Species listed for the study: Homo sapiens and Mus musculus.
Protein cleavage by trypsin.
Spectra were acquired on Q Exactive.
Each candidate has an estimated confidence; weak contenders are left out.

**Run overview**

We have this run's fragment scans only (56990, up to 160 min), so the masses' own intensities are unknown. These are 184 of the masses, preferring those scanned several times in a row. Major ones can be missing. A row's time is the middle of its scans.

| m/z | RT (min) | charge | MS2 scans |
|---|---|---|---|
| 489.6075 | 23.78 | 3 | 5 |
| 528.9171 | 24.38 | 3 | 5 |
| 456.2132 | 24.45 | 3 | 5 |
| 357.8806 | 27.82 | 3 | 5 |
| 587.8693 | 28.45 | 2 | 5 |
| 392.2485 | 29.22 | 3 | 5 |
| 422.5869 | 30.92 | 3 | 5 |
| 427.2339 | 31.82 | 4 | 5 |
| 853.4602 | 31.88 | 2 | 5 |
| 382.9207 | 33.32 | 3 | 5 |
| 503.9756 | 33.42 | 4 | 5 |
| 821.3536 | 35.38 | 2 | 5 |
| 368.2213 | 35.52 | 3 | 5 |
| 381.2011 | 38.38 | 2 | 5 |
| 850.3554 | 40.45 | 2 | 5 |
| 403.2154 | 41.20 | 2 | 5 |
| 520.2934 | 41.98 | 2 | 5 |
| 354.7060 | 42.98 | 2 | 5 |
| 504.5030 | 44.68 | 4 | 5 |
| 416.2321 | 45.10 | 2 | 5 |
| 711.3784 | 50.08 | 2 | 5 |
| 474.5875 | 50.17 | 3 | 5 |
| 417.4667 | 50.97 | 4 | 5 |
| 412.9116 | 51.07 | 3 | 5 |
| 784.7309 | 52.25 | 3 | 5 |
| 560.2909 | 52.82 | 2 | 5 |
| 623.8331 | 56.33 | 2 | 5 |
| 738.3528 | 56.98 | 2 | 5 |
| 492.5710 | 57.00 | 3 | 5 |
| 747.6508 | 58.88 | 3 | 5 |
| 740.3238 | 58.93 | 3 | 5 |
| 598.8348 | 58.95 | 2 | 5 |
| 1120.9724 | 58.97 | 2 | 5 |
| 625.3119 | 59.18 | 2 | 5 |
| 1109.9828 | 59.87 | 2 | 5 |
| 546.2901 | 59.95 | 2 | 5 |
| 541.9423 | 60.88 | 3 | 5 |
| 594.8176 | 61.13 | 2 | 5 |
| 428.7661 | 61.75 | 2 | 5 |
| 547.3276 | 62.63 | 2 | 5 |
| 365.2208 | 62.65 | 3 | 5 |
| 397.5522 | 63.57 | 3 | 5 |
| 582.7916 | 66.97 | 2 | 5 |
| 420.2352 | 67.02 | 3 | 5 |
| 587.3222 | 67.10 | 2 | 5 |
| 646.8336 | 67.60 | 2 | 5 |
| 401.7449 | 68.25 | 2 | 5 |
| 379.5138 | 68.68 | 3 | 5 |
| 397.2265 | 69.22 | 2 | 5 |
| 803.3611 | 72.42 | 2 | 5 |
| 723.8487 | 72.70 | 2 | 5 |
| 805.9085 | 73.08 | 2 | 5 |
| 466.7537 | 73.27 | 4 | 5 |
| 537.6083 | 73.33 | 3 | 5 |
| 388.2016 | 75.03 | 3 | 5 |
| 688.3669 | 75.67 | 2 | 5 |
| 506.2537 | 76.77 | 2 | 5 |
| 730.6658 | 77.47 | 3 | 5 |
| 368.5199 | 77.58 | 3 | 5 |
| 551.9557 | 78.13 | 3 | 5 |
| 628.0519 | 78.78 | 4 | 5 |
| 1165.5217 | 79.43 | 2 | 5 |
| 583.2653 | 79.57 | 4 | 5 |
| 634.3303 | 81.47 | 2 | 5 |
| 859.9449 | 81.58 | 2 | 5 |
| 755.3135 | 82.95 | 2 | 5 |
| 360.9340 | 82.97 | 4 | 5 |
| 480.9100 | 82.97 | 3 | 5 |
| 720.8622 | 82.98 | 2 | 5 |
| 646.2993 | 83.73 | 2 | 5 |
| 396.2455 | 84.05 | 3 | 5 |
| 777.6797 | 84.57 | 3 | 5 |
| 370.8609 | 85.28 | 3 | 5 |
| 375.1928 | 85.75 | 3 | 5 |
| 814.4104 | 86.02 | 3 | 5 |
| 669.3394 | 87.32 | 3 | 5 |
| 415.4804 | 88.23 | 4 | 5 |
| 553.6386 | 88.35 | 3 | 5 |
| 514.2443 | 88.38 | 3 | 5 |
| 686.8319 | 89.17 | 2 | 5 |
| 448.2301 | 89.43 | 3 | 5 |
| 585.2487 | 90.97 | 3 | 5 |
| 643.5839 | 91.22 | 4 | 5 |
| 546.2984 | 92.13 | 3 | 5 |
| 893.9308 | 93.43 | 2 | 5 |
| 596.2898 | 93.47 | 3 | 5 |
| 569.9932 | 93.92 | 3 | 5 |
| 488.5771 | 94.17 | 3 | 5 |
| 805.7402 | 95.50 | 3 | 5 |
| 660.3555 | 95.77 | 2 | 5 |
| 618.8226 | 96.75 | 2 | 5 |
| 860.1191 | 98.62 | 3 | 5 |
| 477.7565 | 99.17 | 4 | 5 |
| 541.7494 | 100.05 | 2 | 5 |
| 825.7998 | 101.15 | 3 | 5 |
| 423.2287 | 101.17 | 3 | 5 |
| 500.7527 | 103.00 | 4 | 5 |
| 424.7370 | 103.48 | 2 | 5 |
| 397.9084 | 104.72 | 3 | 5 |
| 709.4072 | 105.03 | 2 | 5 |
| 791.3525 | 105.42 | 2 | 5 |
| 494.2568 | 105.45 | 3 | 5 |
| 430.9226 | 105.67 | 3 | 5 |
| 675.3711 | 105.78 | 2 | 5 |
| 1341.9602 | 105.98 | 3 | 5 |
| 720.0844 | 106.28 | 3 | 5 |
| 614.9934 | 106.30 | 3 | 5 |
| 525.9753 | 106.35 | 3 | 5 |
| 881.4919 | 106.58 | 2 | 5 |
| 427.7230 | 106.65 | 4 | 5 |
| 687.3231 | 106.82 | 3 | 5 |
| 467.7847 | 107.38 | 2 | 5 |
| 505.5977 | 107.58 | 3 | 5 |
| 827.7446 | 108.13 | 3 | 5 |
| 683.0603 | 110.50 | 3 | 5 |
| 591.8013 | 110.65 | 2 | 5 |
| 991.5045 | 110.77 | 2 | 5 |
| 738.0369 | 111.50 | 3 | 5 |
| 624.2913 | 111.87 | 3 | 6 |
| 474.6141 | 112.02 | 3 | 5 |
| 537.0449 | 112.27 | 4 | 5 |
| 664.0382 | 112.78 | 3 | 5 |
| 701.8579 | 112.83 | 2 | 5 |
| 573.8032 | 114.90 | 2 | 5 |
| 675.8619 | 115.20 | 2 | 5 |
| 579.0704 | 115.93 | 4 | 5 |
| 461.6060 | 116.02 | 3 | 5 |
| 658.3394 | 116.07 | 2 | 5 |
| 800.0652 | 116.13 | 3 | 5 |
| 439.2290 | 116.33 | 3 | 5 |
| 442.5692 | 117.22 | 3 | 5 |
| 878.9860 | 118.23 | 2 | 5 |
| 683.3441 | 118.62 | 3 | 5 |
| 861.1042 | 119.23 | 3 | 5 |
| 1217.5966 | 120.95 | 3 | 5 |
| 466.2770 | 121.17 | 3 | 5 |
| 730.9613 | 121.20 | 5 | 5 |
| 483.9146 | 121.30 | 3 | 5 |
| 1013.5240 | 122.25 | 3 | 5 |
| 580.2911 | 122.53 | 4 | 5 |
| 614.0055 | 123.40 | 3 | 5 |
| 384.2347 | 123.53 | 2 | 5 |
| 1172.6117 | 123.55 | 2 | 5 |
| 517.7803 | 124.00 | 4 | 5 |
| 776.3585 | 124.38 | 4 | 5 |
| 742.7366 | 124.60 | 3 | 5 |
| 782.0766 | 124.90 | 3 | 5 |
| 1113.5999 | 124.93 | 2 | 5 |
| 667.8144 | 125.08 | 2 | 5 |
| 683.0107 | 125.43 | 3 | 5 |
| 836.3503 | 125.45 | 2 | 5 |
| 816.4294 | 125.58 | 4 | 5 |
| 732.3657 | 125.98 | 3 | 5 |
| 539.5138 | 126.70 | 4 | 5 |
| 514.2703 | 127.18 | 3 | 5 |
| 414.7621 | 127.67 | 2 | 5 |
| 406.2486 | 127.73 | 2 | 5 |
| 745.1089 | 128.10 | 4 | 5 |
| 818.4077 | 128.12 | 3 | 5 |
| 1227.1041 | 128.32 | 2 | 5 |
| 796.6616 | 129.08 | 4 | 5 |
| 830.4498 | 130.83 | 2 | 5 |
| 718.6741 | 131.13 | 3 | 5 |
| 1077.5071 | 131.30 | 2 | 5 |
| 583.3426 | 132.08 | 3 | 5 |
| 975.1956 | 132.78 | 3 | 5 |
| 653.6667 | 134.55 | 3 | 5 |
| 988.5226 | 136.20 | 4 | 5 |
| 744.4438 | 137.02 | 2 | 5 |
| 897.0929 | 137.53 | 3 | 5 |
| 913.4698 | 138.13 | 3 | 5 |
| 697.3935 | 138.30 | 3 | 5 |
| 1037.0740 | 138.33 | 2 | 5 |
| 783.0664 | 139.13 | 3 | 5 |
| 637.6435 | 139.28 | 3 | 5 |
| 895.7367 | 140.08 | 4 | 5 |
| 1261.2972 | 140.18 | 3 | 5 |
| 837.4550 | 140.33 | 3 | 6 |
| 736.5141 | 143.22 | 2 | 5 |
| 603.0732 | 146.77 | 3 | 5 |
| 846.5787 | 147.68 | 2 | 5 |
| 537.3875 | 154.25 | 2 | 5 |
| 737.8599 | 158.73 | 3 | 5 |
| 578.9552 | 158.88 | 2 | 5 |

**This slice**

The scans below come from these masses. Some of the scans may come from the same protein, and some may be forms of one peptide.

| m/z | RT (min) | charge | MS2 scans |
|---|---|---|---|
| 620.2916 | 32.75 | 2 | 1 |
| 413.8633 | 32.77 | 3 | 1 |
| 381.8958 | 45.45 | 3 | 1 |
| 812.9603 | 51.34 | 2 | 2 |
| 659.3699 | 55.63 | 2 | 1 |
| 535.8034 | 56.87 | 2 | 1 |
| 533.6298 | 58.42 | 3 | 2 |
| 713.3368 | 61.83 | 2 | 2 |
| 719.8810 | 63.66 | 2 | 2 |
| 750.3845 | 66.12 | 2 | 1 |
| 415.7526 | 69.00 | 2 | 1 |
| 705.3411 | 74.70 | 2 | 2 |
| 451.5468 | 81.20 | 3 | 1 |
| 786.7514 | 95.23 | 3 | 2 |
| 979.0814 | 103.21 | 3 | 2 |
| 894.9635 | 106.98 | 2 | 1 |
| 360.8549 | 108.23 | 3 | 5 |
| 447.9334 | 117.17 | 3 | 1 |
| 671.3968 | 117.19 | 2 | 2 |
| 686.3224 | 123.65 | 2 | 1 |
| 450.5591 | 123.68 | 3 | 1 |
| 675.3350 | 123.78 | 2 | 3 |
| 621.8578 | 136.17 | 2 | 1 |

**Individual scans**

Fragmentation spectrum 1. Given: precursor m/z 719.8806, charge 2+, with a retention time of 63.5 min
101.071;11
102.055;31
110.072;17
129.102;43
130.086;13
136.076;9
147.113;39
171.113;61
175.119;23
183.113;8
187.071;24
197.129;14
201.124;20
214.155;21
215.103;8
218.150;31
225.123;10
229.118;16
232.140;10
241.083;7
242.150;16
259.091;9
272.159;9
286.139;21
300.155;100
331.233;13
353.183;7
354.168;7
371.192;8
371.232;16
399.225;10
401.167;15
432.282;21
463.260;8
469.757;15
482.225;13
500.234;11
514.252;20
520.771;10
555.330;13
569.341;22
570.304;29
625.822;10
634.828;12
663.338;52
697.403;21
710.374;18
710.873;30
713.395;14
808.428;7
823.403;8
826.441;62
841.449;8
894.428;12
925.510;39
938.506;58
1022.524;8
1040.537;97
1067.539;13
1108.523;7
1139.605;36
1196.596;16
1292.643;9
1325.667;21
Peak labels: 147.113: y1, 218.150: y2, 331.233: y3, 432.282: y4, 569.341: y5, 697.403: y6, 826.441: y7, 925.510: y8, 463.260: y8^2, 1040.537: y9, 520.771: y9^2, 1139.605: y10, 570.304: y10^2, 634.828: y11^2, 1325.667: y12, 663.338: y12^2, 171.113: b2, 300.155: b3, 399.225: b4, 514.252: b5, 1108.523: b10, 1292.643: b12, 129.102: y1-H2O, 130.086: y1-NH3, 201.124: y2-NH3, 808.428: y7-H2O, 1022.524: y9-H2O, 625.822: y11-H2O^2, 272.159: a3, 371.232: a4, 710.873: precursor-H2O^2, 187.071: internal GE, 215.103: internal VD, 229.118: internal EV, 286.139: internal GEV, 401.167: internal GEVD, 101.071: Imm-Q, 102.055: Imm-E, 110.072: Imm-H
Proposed sequence: IGEVDVEQHTLAK
Confidence: 99%
Protein: G2/mitotic-specific cyclin-B1 (CCNB1, P14635)
Likely co-fragmented peptide: QLEEPGAGTPSPVR (2+, m/z 719.37): 175.119: y1, 242.150: b2, 371.192: b3, 500.234: b4, 713.395: y7, 841.449: y9, 938.506: y10, 1196.596: y12

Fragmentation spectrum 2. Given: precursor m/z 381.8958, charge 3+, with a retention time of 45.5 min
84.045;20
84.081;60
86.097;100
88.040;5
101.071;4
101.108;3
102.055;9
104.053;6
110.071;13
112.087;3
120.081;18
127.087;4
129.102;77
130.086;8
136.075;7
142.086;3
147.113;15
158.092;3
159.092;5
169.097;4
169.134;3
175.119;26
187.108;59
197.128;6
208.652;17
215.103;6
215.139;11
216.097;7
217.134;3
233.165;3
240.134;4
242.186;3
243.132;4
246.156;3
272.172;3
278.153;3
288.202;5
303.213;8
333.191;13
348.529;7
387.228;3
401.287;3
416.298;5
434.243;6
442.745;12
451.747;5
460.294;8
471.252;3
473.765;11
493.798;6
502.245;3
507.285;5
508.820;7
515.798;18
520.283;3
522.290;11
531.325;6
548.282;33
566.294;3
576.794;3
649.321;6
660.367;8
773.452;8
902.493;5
Peak labels: 175.119: y1, 303.213: y2, 416.298: y3, 208.652: y3^2, 531.325: y4, 660.367: y5, 773.452: y6, 387.228: y6^2, 902.493: y7, 451.747: y7^2, 515.798: y8^2, 242.186: b2, 158.092: y1-NH3, 442.745: y7-H2O^2, 507.285: y8-NH3^2, 84.045: Imm-E-H2O, 84.081: Imm-K-NH3, 86.097: Imm-L/I, 88.040: Imm-D, 101.108: Imm-K, 102.055: Imm-E, 112.087: Imm-R-NH3
Proposed sequence: IKELEDLKR
Confidence: 99%
Protein: Coiled-coil domain-containing protein 186 (CCDC186, Q7Z3E2)

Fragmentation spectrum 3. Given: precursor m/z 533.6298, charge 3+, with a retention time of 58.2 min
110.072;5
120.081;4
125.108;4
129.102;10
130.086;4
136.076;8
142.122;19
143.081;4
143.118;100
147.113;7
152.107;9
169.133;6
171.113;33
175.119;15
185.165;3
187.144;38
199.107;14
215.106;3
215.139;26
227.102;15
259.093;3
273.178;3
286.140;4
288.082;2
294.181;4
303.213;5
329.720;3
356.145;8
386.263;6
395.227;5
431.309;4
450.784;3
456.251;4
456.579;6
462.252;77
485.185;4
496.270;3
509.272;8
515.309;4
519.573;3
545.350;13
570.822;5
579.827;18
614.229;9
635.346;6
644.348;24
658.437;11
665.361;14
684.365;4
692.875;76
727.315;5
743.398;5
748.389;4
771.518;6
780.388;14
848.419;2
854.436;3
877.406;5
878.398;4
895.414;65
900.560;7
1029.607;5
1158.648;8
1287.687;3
Peak labels: 175.119: y1, 303.213: y2, 431.309: y3, 545.350: y4, 273.178: y4^2, 658.437: y5, 329.720: y5^2, 771.518: y6, 386.263: y6^2, 900.560: y7, 450.784: y7^2, 1029.607: y8, 515.309: y8^2, 1158.648: y9, 579.827: y9^2, 1287.687: y10, 644.348: y10^2, 692.875: y11^2, 462.252: y11^3, 743.398: y12^2, 215.139: b2, 570.822: y9-H2O^2, 635.346: y10-H2O^2, 684.365: y11-NH3^2, 294.181: b3-H2O, 187.144: a2, 356.145: internal PEE, 485.185: internal PEEE, 614.229: internal PEEEE, 727.315: internal PEEEEI
Proposed sequence: LTPEEEEILNKKR
Confidence: 99%
Protein: Small ribosomal subunit protein eS8 (RPS8, P62241)
Likely co-fragmented peptide: AVDDGVNTFK (2+, m/z 533.26): 147.113: y1, 171.113: b2, 286.140: b3, 395.227: y3, 509.272: y4, 665.361: y6, 780.388: y7, 895.414: y8

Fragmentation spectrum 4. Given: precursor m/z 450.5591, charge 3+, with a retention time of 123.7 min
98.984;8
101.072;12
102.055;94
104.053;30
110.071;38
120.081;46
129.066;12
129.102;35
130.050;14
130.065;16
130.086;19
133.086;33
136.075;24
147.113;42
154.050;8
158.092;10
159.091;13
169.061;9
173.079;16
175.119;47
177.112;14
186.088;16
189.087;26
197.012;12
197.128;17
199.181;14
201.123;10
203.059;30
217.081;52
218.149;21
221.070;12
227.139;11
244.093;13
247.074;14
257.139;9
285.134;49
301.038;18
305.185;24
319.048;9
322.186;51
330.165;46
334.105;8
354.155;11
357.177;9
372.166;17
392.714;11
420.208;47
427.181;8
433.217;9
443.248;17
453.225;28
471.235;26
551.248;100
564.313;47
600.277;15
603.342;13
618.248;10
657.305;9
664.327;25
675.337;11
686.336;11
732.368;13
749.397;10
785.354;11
Peak labels: 147.113: y1, 218.149: y2, 305.185: y3, 420.208: y4, 551.248: y5, 664.327: y6, 217.081: b2, 330.165: b3, 443.248: b4, 686.336: b6, 129.102: y1-H2O, 130.086: y1-NH3, 201.123: y2-NH3, 189.087: a2, 675.337: precursor^2, 334.105: internal MDS, 357.177: internal LNE, 102.055: Imm-E, 104.053: Imm-M
Proposed sequence: SELLNELMDSAK
Confidence: 99%
Protein: Small ribosomal subunit protein mS39 (PTCD3, Q96EY7)

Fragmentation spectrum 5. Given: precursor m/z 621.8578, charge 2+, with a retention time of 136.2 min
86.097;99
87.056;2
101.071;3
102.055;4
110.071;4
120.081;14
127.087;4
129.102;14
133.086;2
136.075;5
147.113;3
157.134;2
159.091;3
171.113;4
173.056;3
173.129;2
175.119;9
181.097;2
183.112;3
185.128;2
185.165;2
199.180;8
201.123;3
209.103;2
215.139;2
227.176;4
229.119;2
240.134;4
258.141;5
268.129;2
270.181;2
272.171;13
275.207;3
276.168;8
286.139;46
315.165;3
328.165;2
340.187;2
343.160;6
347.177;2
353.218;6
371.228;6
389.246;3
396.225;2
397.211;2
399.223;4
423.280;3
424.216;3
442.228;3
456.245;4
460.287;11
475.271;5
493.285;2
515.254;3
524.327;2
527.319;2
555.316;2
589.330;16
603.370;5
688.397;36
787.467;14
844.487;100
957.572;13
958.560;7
Peak labels: 175.119: y1, 276.168: y2, 389.246: y3, 460.287: y4, 589.330: y5, 688.397: y6, 787.467: y7, 844.487: y8, 957.572: y9, 173.056: b2, 286.139: b3, 399.223: b4, 456.245: b5, 555.316: b6, 527.319: y10-NH3^2, 268.129: b3-H2O, 371.228: a4, 157.134: internal AL-CO, 171.113: internal IG, 185.128: internal AL, 199.180: internal LI-CO, 201.123: internal DL-CO, 215.139: internal LT, 227.176: internal LI, 229.119: internal DL, 270.181: internal IGV, 86.097: Imm-L/I, 102.055: Imm-E
Proposed sequence: GDLIGVVEALTR
Confidence: 99%
Protein: Patatin-like phospholipase domain-containing protein 6 (PNPLA6, Q8IY17)

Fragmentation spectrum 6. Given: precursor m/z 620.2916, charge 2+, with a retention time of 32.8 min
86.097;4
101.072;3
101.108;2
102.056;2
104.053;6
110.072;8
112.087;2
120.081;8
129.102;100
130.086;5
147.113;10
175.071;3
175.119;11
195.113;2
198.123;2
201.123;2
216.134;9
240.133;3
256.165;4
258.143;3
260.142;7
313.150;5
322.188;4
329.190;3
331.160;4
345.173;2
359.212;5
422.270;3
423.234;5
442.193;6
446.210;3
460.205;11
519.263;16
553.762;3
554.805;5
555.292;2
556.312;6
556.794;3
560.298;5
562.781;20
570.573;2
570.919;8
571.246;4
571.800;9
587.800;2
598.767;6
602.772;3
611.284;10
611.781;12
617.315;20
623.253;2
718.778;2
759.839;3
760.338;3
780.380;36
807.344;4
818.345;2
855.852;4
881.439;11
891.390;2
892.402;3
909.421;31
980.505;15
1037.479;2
Peak labels: 175.119: y1, 322.188: y2, 423.234: y3, 560.298: y4, 617.315: y5, 780.380: y6, 909.421: y7, 519.263: y8^2, 562.781: y9^2, 331.160: b3, 460.205: b4, 892.402: y7-NH3, 446.210: y7-H2O^2, 313.150: b3-H2O, 442.193: b4-H2O, 175.071: a2, 611.284: precursor-H2O^2, 611.781: precursor-NH3^2, 198.123: internal SK-H2O, 216.134: internal SK, 240.133: internal KE-H2O, 258.143: internal KE, 101.108: Imm-K, 102.056: Imm-E, 110.072: Imm-H, 112.087: Imm-R-NH3, 120.081: Imm-F
Proposed sequence: DSKEYGHTFR
Confidence: 99%
Protein: Small ribosomal subunit protein mS39 (PTCD3, Q96EY7)

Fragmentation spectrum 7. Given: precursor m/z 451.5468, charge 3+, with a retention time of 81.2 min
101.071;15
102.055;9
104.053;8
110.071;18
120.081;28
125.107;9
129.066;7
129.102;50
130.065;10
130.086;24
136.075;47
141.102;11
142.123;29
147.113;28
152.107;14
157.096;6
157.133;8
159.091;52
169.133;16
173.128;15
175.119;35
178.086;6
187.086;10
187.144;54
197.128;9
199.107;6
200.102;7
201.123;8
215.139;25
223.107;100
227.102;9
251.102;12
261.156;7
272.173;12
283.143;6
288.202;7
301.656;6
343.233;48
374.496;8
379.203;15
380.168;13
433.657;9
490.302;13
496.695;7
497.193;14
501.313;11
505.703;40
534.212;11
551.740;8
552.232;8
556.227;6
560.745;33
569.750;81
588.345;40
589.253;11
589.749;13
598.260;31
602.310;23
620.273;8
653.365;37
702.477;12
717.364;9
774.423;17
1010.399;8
Peak labels: 147.113: y1, 261.156: y2, 569.750: y9^2, 380.168: y9^3, 620.273: y10^2, 215.139: b2, 129.102: y1-H2O, 130.086: y1-NH3, 560.745: y9-H2O^2, 197.128: b2-H2O, 187.144: a2, 102.055: Imm-E
Proposed sequence: LTPEEEEILNK + a calcium ion in place of two protons (+37.947 Da) (site open)
Confidence: 40%
Protein: Small ribosomal subunit protein eS8 (RPS8, P62241), if the peptide is right

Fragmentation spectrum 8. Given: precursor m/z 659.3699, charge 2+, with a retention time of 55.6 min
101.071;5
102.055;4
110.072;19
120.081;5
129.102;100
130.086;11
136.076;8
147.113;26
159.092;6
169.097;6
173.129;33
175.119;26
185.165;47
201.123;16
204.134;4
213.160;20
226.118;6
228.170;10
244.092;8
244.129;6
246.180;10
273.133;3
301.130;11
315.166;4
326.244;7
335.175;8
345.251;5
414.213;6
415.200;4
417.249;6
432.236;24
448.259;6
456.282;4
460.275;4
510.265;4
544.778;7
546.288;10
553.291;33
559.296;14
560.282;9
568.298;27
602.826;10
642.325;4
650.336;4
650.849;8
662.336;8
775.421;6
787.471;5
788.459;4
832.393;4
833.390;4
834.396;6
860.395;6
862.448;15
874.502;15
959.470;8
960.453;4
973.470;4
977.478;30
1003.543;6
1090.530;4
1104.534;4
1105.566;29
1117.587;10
Peak labels: 147.113: y1, 246.180: y2, 345.251: y3, 460.275: y4, 662.336: y6, 775.421: y7, 862.448: y8, 977.478: y9, 1105.566: y10, 553.291: y10^2, 602.826: y11^2, 213.160: b2, 456.282: b4, 129.102: y1-H2O, 130.086: y1-NH3, 228.170: y2-H2O, 959.470: y9-H2O, 960.453: y9-NH3, 544.778: y10-NH3^2, 185.165: a2, 650.849: precursor-NH3^2
Proposed sequence: IVKDSLSDDVVK
Confidence: 99%
Protein: Hydroxysteroid dehydrogenase-like protein 2 (HSDL2, Q6YN16)

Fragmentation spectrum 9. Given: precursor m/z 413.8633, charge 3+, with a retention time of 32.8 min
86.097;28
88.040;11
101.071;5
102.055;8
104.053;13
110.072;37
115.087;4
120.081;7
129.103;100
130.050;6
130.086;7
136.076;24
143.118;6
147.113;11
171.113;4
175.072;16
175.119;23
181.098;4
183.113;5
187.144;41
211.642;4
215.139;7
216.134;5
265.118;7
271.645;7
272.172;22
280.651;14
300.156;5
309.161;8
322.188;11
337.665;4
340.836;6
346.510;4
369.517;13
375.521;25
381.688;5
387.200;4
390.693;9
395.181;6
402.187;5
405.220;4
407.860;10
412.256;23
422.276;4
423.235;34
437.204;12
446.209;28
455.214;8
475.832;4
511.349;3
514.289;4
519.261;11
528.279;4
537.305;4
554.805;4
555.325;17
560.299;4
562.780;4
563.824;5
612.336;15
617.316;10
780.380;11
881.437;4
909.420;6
The same neutral mass as scan 6, in a different charge state and at about the same time. Shared peaks include that scan's y2, y3, y4, y5, y6, y7, y8^2 and y9^2.
Peak labels: 175.119: y1, 322.188: y2, 423.235: y3, 560.299: y4, 280.651: y4^2, 617.316: y5, 309.161: y5^2, 780.380: y6, 390.693: y6^2, 909.420: y7, 455.214: y7^2, 519.261: y8^2, 346.510: y8^3, 562.780: y9^2, 375.521: y9^3, 405.220: y3-H2O, 271.645: y4-H2O^2, 300.156: y5-H2O^2, 381.688: y6-H2O^2, 446.209: y7-H2O^2, 88.040: a1, 175.072: a2, 407.860: precursor-H2O^3, 216.134: internal SK, 102.055: Imm-E, 110.072: Imm-H, 120.081: Imm-F, 136.076: Imm-Y
Proposed sequence: DSKEYGHTFR
Confidence: 99%
Protein: Small ribosomal subunit protein mS39 (PTCD3, Q96EY7)

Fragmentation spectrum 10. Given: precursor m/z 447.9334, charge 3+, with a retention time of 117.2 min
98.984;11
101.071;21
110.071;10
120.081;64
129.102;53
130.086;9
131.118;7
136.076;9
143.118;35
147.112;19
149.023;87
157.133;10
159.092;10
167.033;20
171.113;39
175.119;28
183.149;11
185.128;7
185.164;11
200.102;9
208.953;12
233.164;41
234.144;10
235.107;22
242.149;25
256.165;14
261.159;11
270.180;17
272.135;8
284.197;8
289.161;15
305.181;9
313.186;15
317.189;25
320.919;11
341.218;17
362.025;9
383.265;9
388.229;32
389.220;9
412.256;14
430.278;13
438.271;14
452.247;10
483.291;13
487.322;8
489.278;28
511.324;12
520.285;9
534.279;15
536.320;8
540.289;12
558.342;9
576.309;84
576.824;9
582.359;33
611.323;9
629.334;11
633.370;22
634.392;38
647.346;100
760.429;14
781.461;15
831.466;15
Peak labels: 175.119: y1, 289.161: y2, 388.229: y3, 489.278: y4, 576.309: y5, 647.346: y6, 760.429: y7, 831.466: y8, 171.113: b2, 270.180: b3, 383.265: b4, 511.324: b5, 582.359: b6, 272.135: y2-NH3, 629.334: y6-H2O, 143.118: a2, 256.165: internal ALA, 284.197: internal AVL, 313.186: internal LQA, 341.218: internal VLQ, 412.256: internal AVLQ, 101.071: Imm-Q
Proposed sequence: VAVLQALASTVNR
Confidence: 99%
Protein: Small ribosomal subunit protein mS39 (PTCD3, Q96EY7)

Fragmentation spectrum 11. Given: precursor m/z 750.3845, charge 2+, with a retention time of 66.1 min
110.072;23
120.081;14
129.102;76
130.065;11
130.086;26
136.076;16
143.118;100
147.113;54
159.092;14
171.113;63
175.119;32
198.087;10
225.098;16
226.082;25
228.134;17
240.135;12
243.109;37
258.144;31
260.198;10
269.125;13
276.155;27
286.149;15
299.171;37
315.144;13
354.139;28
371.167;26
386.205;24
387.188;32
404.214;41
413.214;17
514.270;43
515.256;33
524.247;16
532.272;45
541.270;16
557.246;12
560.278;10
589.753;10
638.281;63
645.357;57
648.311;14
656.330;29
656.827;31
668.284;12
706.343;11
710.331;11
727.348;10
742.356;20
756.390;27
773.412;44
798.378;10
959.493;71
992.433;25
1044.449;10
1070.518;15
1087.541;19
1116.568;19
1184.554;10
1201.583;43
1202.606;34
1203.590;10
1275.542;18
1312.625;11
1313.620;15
Peak labels: 147.113: y1, 276.155: y2, 404.214: y3, 532.272: y4, 645.357: y5, 773.412: y6, 959.493: y7, 1087.541: y8, 1201.583: y9, 171.113: b2, 299.171: b3, 413.214: b4, 541.270: b5, 727.348: b6, 129.102: y1-H2O, 130.086: y1-NH3, 258.144: y2-H2O, 386.205: y3-H2O, 387.188: y3-NH3, 756.390: y6-NH3, 1070.518: y8-NH3, 1312.625: y10-NH3, 656.330: y10-H2O^2, 706.343: y11-NH3^2, 524.247: b5-NH3, 710.331: b6-NH3, 143.118: a2, 228.134: internal VQ, 243.109: internal QN, 315.144: internal QW, 371.167: internal QNQ, 557.246: internal QNQW, 159.092: Imm-W, 656.827: y10-H2O^2 isotope, 1313.620: y10-NH3 isotope
Proposed sequence: AVQNQWQLQQEK
Confidence: 99%
Protein: Outer kinetochore KNL1 complex subunit ZWINT (ZWINT, O95229)

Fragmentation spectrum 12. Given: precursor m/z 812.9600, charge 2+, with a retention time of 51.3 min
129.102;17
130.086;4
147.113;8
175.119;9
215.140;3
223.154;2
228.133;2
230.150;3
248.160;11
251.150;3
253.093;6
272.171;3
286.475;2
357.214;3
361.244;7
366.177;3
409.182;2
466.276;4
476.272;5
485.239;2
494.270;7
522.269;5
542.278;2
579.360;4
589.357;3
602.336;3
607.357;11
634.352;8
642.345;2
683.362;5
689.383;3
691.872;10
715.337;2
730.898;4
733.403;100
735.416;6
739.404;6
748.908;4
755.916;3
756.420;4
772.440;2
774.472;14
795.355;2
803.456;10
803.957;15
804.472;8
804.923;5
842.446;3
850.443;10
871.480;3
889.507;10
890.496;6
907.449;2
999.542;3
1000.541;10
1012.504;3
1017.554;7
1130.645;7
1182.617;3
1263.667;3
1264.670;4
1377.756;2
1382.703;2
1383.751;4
Peak labels: 147.113: y1, 689.383: y6, 889.507: y8, 1017.554: y9, 691.872: y12^2, 755.916: y13^2, 607.357: b5, 735.416: b6, 739.404: b13^2, 129.102: y1-H2O, 130.086: y1-NH3, 999.542: y9-H2O, 1000.541: y9-NH3, 730.898: b13-NH3^2, 579.360: a5, 803.456: precursor-H2O^2, 366.177: internal EHV, 494.270: internal KEHV, 756.420: y13^2 isotope, 803.957: precursor-H2O^2 isotope
Proposed sequence: LKEHVQSLETQIAK as its M+1 isotope
Confidence: 85%
Protein: Protein BCAP (Odf2l, Q9D478, Mus musculus)

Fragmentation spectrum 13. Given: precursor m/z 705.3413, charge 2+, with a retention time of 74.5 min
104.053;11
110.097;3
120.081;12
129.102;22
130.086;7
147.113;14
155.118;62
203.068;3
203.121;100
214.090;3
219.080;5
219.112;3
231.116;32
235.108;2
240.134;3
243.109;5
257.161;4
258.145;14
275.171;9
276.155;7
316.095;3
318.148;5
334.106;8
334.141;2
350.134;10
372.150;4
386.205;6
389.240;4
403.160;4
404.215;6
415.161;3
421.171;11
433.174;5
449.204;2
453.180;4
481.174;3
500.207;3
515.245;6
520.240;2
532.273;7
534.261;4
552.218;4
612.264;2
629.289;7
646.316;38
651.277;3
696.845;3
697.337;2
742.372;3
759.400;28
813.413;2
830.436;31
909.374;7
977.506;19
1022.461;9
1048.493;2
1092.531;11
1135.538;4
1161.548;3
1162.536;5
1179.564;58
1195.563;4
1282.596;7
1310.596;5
Peak labels: 147.113: y1, 275.171: y2, 404.215: y3, 532.273: y4, 646.316: y5, 759.400: y6, 830.436: y7, 977.506: y8, 1092.531: y9, 1179.564: y10, 1310.596: y11, 231.116: b2, 318.148: b3, 433.174: b4, 651.277: b6, 129.102: y1-H2O, 130.086: y1-NH3, 257.161: y2-H2O, 258.145: y2-NH3, 386.205: y3-H2O, 515.245: y4-NH3, 629.289: y5-NH3, 742.372: y6-NH3, 813.413: y7-NH3, 1161.548: y10-H2O, 1162.536: y10-NH3, 415.161: b4-H2O, 203.121: a2, 203.068: internal SD, 219.080: internal MS, 219.112: internal FA, 243.109: internal NQ, 316.095: internal MSD-H2O, 334.106: internal MSD, 334.141: internal DFA, 350.134: internal SDF, 372.150: internal NQE, 421.171: internal SDFA, 481.174: internal MSDF, 500.207: internal NQEQ, 104.053: Imm-M, 120.081: Imm-F
Proposed sequence: VMSDFAINQEQK
Confidence: 99%
Protein: Small ribosomal subunit protein mS39 (PTCD3, Q96EY7)
Likely co-fragmented peptide: KSFNDDAMLIEK (2+, m/z 705.85): 276.155: y2, 389.240: y3, 909.374: b8, 1022.461: b9, 1048.493: y9, 1135.538: b10, 1195.563: y10, 1282.596: y11

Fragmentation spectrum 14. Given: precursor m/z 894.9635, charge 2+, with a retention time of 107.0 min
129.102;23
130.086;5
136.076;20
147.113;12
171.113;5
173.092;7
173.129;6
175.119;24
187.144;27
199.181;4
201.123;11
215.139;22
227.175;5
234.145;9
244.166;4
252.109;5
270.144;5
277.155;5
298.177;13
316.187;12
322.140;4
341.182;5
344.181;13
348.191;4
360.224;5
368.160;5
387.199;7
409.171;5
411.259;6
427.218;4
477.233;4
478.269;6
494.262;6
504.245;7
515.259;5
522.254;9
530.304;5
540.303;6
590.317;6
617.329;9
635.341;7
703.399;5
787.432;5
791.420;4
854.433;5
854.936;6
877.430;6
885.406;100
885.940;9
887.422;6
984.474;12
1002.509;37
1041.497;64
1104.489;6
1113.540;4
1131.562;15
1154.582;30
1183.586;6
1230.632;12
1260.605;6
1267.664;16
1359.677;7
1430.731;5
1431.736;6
Peak labels: 175.119: y1, 387.199: y3, 515.259: y4, 885.406: y8, 984.474: y9, 1041.497: y10, 1154.582: y11, 1267.664: y12, 1430.731: y13, 201.123: b2, 522.254: b5, 635.341: b6, 270.144: b3-H2O, 341.182: b4-H2O, 504.245: b5-H2O, 617.329: b6-H2O, 787.432: b8-H2O, 173.129: a2, 494.262: a5, 171.113: internal LG, 199.181: internal LL-CO, 227.175: internal LL, 277.155: internal YL, 322.140: internal SAY, 348.191: internal AYL, 409.171: internal SSAY, 136.076: Imm-Y, 1431.736: y13 isotope
Proposed sequence: LSSAYLLGVPGSEQPDR
Confidence: 99%
Protein: Arf-GAP with Rho-GAP domain, ANK repeat and PH domain-containing protein 1 (ARAP1, Q96P48)
Likely co-fragmented peptide: TITLEVEPSDTIENVK (2+, m/z 894.47): 147.113: y1, 215.139: b2, 316.187: b3, 360.224: y3, 703.399: y6, 1002.509: y9

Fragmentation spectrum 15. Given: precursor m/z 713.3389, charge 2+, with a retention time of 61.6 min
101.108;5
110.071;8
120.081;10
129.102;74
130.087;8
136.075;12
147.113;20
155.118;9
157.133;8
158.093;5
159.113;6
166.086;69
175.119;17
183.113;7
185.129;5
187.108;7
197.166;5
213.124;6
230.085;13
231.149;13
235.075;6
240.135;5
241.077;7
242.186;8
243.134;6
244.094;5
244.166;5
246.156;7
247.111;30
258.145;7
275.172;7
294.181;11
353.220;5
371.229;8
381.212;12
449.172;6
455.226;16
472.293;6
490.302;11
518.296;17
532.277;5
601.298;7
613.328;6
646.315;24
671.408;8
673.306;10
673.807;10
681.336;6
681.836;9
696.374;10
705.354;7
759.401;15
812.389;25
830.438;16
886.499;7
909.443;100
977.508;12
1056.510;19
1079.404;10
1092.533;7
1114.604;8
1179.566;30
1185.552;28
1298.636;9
Compared with scan 13, the neutral mass is about 16.00 Da heavier. The peaks in common include that scan's y2, y4, y5, y6, y7, y8, y9 and y10. Moved by the same mass: scan 13's b2 to 247.111, b4 to 449.172.
Peak labels: 147.113: y1, 275.172: y2, 532.277: y4, 646.315: y5, 759.401: y6, 830.438: y7, 977.508: y8, 1092.533: y9, 1179.566: y10, 247.111: b2, 449.172: b4, 129.102: y1-H2O, 130.087: y1-NH3, 258.145: y2-NH3, 183.113: b2-CH4SO, 681.336: precursor-CH4SO^2, 101.108: Imm-K, 120.081: Imm-F, 681.836: precursor-CH4SO^2 isotope
Proposed sequence: VM[Oxidation]SDFAINQEQK
Confidence: 99%
Protein: Small ribosomal subunit protein mS39 (PTCD3, Q96EY7)

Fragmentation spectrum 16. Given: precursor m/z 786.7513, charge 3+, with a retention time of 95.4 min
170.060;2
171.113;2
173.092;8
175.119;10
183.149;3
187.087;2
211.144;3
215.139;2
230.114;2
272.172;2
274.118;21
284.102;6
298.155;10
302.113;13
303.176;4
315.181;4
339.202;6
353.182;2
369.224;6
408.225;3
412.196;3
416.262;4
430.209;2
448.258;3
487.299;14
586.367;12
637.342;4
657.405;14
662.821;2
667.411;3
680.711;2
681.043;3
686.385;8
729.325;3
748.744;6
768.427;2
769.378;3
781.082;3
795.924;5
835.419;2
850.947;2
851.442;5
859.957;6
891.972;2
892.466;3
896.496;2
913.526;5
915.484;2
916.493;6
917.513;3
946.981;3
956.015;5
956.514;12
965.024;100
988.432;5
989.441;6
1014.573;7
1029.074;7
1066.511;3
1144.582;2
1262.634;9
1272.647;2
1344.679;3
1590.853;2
Peak labels: no assignments
Proposed sequence: no reliable match

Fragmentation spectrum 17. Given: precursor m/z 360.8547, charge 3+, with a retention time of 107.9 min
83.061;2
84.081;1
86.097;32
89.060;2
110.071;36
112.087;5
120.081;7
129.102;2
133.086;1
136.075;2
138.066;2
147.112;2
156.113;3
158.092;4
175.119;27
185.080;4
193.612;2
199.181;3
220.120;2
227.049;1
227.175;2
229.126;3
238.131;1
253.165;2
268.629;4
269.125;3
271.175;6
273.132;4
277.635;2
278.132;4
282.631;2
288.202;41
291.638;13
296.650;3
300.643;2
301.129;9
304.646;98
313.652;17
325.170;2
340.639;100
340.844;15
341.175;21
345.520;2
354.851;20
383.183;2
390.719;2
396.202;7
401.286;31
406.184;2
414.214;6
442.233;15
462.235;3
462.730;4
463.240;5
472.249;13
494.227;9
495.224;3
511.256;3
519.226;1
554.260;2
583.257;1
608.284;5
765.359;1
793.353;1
Peak labels: no assignments
Proposed sequence: unknown

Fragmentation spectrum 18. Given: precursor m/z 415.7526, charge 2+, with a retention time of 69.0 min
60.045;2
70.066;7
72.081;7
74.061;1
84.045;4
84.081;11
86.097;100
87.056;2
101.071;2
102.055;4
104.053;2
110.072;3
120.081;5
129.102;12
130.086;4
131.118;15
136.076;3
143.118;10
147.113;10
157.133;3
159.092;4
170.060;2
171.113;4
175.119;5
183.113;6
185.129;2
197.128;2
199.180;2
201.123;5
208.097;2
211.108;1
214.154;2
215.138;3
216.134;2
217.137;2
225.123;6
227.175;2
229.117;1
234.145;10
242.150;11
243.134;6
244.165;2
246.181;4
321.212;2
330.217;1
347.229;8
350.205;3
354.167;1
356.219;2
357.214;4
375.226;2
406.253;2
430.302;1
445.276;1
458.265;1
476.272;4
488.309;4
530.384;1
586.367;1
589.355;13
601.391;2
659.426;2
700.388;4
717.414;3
Peak labels: 147.113: y1, 234.145: y2, 347.229: y3, 476.272: y4, 589.355: y5, 717.414: y6, 242.150: b2, 129.102: y1-H2O, 130.086: y1-NH3, 216.134: y2-H2O, 458.265: y4-H2O, 700.388: y6-NH3, 350.205: y6-H2O^2, 225.123: b2-NH3, 214.154: a2, 183.113: internal LS-H2O, 201.123: internal LS, 215.138: internal LE-CO, 243.134: internal LE, 356.219: internal LEL, 60.045: Imm-S, 84.045: Imm-E-H2O, 84.081: Imm-K-NH3, 86.097: Imm-L/I, 101.071: Imm-Q, 102.055: Imm-E
Proposed sequence: LQLELSK
Confidence: 90%

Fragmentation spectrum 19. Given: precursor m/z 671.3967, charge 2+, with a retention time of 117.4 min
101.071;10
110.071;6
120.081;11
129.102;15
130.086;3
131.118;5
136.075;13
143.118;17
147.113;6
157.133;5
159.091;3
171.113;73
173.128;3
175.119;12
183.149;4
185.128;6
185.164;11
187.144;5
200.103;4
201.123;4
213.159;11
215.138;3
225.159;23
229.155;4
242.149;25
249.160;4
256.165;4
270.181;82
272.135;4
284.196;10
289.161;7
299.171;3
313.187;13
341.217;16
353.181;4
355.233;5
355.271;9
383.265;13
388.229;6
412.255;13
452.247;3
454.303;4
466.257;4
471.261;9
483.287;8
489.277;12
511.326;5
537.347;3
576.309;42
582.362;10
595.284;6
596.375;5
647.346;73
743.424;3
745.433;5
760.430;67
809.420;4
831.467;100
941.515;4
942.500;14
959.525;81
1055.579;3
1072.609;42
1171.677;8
Same neutral mass as scan 10, in a different charge state and at about the same time. Shared peaks include that scan's y1, y2, y3, y4, y5, y6, y7 and y8.
Peak labels: 175.119: y1, 289.161: y2, 388.229: y3, 489.277: y4, 576.309: y5, 647.346: y6, 760.430: y7, 831.467: y8, 959.525: y9, 1072.609: y10, 1171.677: y11, 171.113: b2, 270.181: b3, 383.265: b4, 511.326: b5, 582.362: b6, 272.135: y2-NH3, 941.515: y9-H2O, 942.500: y9-NH3, 1055.579: y10-NH3, 143.118: a2, 355.271: a4, 157.133: internal AL-CO, 173.128: internal TV-CO, 185.128: internal AL, 185.164: internal VL-CO, 200.103: internal QA, 201.123: internal TV, 213.159: internal VL, 242.149: internal LQ, 256.165: internal ALA, 284.196: internal AVL, 313.187: internal LQA, 341.217: internal VLQ, 412.255: internal AVLQ, 101.071: Imm-Q
Proposed sequence: VAVLQALASTVNR
Confidence: 99%
Protein: Small ribosomal subunit protein mS39 (PTCD3, Q96EY7)

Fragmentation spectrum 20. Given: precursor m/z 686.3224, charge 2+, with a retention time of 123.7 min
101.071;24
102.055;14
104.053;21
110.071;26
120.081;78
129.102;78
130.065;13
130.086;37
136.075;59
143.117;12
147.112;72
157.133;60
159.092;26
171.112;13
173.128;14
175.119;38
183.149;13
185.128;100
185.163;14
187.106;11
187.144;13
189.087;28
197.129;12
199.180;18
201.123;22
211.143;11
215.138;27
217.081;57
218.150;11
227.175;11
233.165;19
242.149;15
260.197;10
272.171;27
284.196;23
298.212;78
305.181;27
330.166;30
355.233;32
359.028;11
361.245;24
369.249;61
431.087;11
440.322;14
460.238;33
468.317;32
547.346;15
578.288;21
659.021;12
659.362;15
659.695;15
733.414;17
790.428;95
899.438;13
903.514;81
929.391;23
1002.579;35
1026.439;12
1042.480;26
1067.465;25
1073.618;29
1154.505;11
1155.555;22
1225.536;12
Relative to scan 4, the neutral mass is about 21.97 Da heavier. Recurring here: scan 4's b2, b3, y1, y2 and y3.
Peak labels: 147.112: y1, 218.150: y2, 305.181: y3, 929.391: y8, 1042.480: y9, 1155.555: y10, 578.288: y10^2, 217.081: b2, 330.166: b3, 1067.465: b9, 1154.505: b10, 1225.536: b11, 129.102: y1-H2O, 130.086: y1-NH3, 201.123: y2-NH3, 189.087: a2, 102.055: Imm-E, 104.053: Imm-M
Proposed sequence: SELLNELMDSAK + a sodium ion in place of a proton (+21.982 Da) (site open)
Confidence: 90%
Protein: Small ribosomal subunit protein mS39 (PTCD3, Q96EY7)

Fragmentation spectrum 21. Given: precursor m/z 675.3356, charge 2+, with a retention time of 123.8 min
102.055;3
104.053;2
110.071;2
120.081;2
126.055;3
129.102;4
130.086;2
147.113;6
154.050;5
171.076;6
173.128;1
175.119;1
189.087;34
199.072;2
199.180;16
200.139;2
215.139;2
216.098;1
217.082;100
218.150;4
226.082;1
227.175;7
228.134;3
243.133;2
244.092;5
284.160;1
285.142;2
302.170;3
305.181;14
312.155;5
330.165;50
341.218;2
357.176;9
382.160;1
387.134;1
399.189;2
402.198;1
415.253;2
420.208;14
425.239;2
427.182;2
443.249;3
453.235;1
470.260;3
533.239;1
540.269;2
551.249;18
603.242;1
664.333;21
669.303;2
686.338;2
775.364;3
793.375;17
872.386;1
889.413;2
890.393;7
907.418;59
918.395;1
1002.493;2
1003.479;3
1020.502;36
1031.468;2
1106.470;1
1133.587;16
Same neutral mass as scan 4, at another charge and at about the same time. Shared peaks include scan 4's b4, b6, y1, y2, y3, y4, y5 and y6.
Peak labels: 147.113: y1, 218.150: y2, 305.181: y3, 420.208: y4, 551.249: y5, 664.333: y6, 793.375: y7, 907.418: y8, 1020.502: y9, 1133.587: y10, 217.082: b2, 330.165: b3, 443.249: b4, 686.338: b6, 129.102: y1-H2O, 130.086: y1-NH3, 200.139: y2-H2O, 402.198: y4-H2O, 533.239: y5-H2O, 775.364: y7-H2O, 889.413: y8-H2O, 890.393: y8-NH3, 1002.493: y9-H2O, 1003.479: y9-NH3, 199.072: b2-H2O, 312.155: b3-H2O, 425.239: b4-H2O, 540.269: b5-NH3, 669.303: b6-NH3, 189.087: a2, 302.170: a3, 415.253: a4, 199.180: internal LL-CO, 215.139: internal EL-CO, 216.098: internal NE-CO, 226.082: internal NE-H2O, 227.175: internal LL, 228.134: internal LN, 243.133: internal EL, 244.092: internal NE, 341.218: internal LLN, 357.176: internal LNE, 470.260: internal ELLN, 102.055: Imm-E, 104.053: Imm-M
Proposed sequence: SELLNELMDSAK
Confidence: 99%
Protein: Small ribosomal subunit protein mS39 (PTCD3, Q96EY7)

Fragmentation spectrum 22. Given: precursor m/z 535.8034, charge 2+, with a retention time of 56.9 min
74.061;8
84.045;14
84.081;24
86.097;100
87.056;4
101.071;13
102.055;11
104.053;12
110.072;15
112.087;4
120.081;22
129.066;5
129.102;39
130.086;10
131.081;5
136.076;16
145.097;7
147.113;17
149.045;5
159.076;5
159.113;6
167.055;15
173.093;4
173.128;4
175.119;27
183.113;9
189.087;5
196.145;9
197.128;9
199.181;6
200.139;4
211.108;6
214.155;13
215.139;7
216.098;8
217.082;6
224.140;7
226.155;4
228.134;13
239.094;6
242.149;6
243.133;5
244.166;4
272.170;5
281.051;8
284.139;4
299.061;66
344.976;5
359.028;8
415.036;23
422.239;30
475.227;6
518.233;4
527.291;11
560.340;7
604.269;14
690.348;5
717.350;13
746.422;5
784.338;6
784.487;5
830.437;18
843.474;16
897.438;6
Peak labels: 147.113: y1, 560.340: y5, 746.422: y6, 843.474: y7, 422.239: y7^2, 228.134: b2, 129.102: y1-H2O, 130.086: y1-NH3, 211.108: b2-NH3, 200.139: a2, 527.291: precursor-NH3^2, 84.081: Imm-K-NH3, 86.097: Imm-L/I, 87.056: Imm-N
Proposed sequence: LNPWADKVK
Confidence: 99%
Protein: Patatin-like phospholipase domain-containing protein 6 (PNPLA6, Q8IY17)

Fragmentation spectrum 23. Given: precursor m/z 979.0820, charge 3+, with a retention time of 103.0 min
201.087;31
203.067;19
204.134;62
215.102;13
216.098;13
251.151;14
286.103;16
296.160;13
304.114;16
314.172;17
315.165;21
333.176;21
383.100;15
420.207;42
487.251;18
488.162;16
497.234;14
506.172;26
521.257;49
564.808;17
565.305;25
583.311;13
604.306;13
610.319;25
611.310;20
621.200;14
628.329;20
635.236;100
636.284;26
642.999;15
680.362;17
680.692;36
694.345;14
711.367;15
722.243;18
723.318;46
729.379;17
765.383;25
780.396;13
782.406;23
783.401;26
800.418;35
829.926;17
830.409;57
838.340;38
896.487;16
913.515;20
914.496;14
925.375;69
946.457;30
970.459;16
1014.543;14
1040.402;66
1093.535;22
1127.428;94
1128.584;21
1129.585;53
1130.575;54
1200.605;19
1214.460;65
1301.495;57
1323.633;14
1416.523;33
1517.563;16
Peak labels: 204.134: y2, 333.176: y3, 420.207: y4, 521.257: y5, 636.284: y6, 723.318: y7, 838.340: y8, 925.375: y9, 1040.402: y10, 1127.428: y11, 1214.460: y12, 1301.495: y13, 1416.523: y14, 1517.563: y15, 201.087: b2, 314.172: b3, 628.329: b6, 729.379: b7, 800.418: b8, 1014.543: b10, 315.165: y3-H2O, 296.160: b3-H2O, 497.234: b5-H2O, 610.319: b6-H2O, 611.310: b6-NH3, 711.367: b7-H2O, 782.406: b8-H2O, 203.067: internal SD, 286.103: internal TSD-H2O, 304.114: internal TSD
Proposed sequence: EALSNLTALTSDSDTDSSSDSDSDTSEGK
Confidence: 99%
Protein: Small ribosomal subunit protein mS39 (PTCD3, Q96EY7)

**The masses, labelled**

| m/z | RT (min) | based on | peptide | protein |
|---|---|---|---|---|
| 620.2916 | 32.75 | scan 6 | DSKEYGHTFR | PTCD3 |
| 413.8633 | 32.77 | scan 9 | DSKEYGHTFR | PTCD3 |
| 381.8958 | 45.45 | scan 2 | IKELEDLKR | CCDC186 |
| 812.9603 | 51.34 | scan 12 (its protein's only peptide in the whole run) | LKEHVQSLETQIAK as its M+1 isotope | Odf2l (rests on one peptide) |
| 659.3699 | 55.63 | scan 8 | IVKDSLSDDVVK | HSDL2 |
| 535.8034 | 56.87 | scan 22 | LNPWADKVK | PNPLA6 |
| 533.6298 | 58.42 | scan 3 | LTPEEEEILNKKR | RPS8 |
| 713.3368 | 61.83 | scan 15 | VM[Oxidation]SDFAINQEQK | PTCD3 |
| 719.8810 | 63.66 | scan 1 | IGEVDVEQHTLAK | CCNB1 |
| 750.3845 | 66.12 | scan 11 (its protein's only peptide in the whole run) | AVQNQWQLQQEK | ZWINT (rests on one peptide) |
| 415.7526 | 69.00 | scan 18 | LQLELSK | - |
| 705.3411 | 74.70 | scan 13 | VMSDFAINQEQK | PTCD3 |
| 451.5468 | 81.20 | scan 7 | LTPEEEEILNK with a calcium ion in place of two protons (+37.947 Da); the site is not settled (only a guess) | RPS8, if the peptide is right |
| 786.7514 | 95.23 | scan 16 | unlabelled | - |
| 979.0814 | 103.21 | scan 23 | EALSNLTALTSDSDTDSSSDSDSDTSEGK | PTCD3 |
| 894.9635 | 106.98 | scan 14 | LSSAYLLGVPGSEQPDR | ARAP1 |
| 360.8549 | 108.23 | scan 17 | unlabelled | - |
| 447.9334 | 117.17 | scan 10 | VAVLQALASTVNR | PTCD3 |
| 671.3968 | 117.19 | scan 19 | VAVLQALASTVNR | PTCD3 |
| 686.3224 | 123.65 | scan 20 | SELLNELMDSAK, carrying a sodium ion in place of a proton (+21.982 Da) at an undetermined site | PTCD3 |
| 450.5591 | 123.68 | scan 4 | SELLNELMDSAK | PTCD3 |
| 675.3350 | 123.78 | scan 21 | SELLNELMDSAK | PTCD3 |
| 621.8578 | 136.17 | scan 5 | GDLIGVVEALTR | PNPLA6 |

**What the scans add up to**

- Scans 4, 6, 9, 10, 13, 15, 19, 20, 21 and 23: 5 peptides of Small ribosomal subunit protein mS39 (PTCD3, Q96EY7). These scans cover residues 68-80, 515-524, 608-619 and 649-689 of its 689 residues.
- Scans 5 and 22: 2 peptides of Patatin-like phospholipase domain-containing protein 6 (PNPLA6, Q8IY17). These scans cover residues 694-705 and 1184-1192 of its 1375 residues.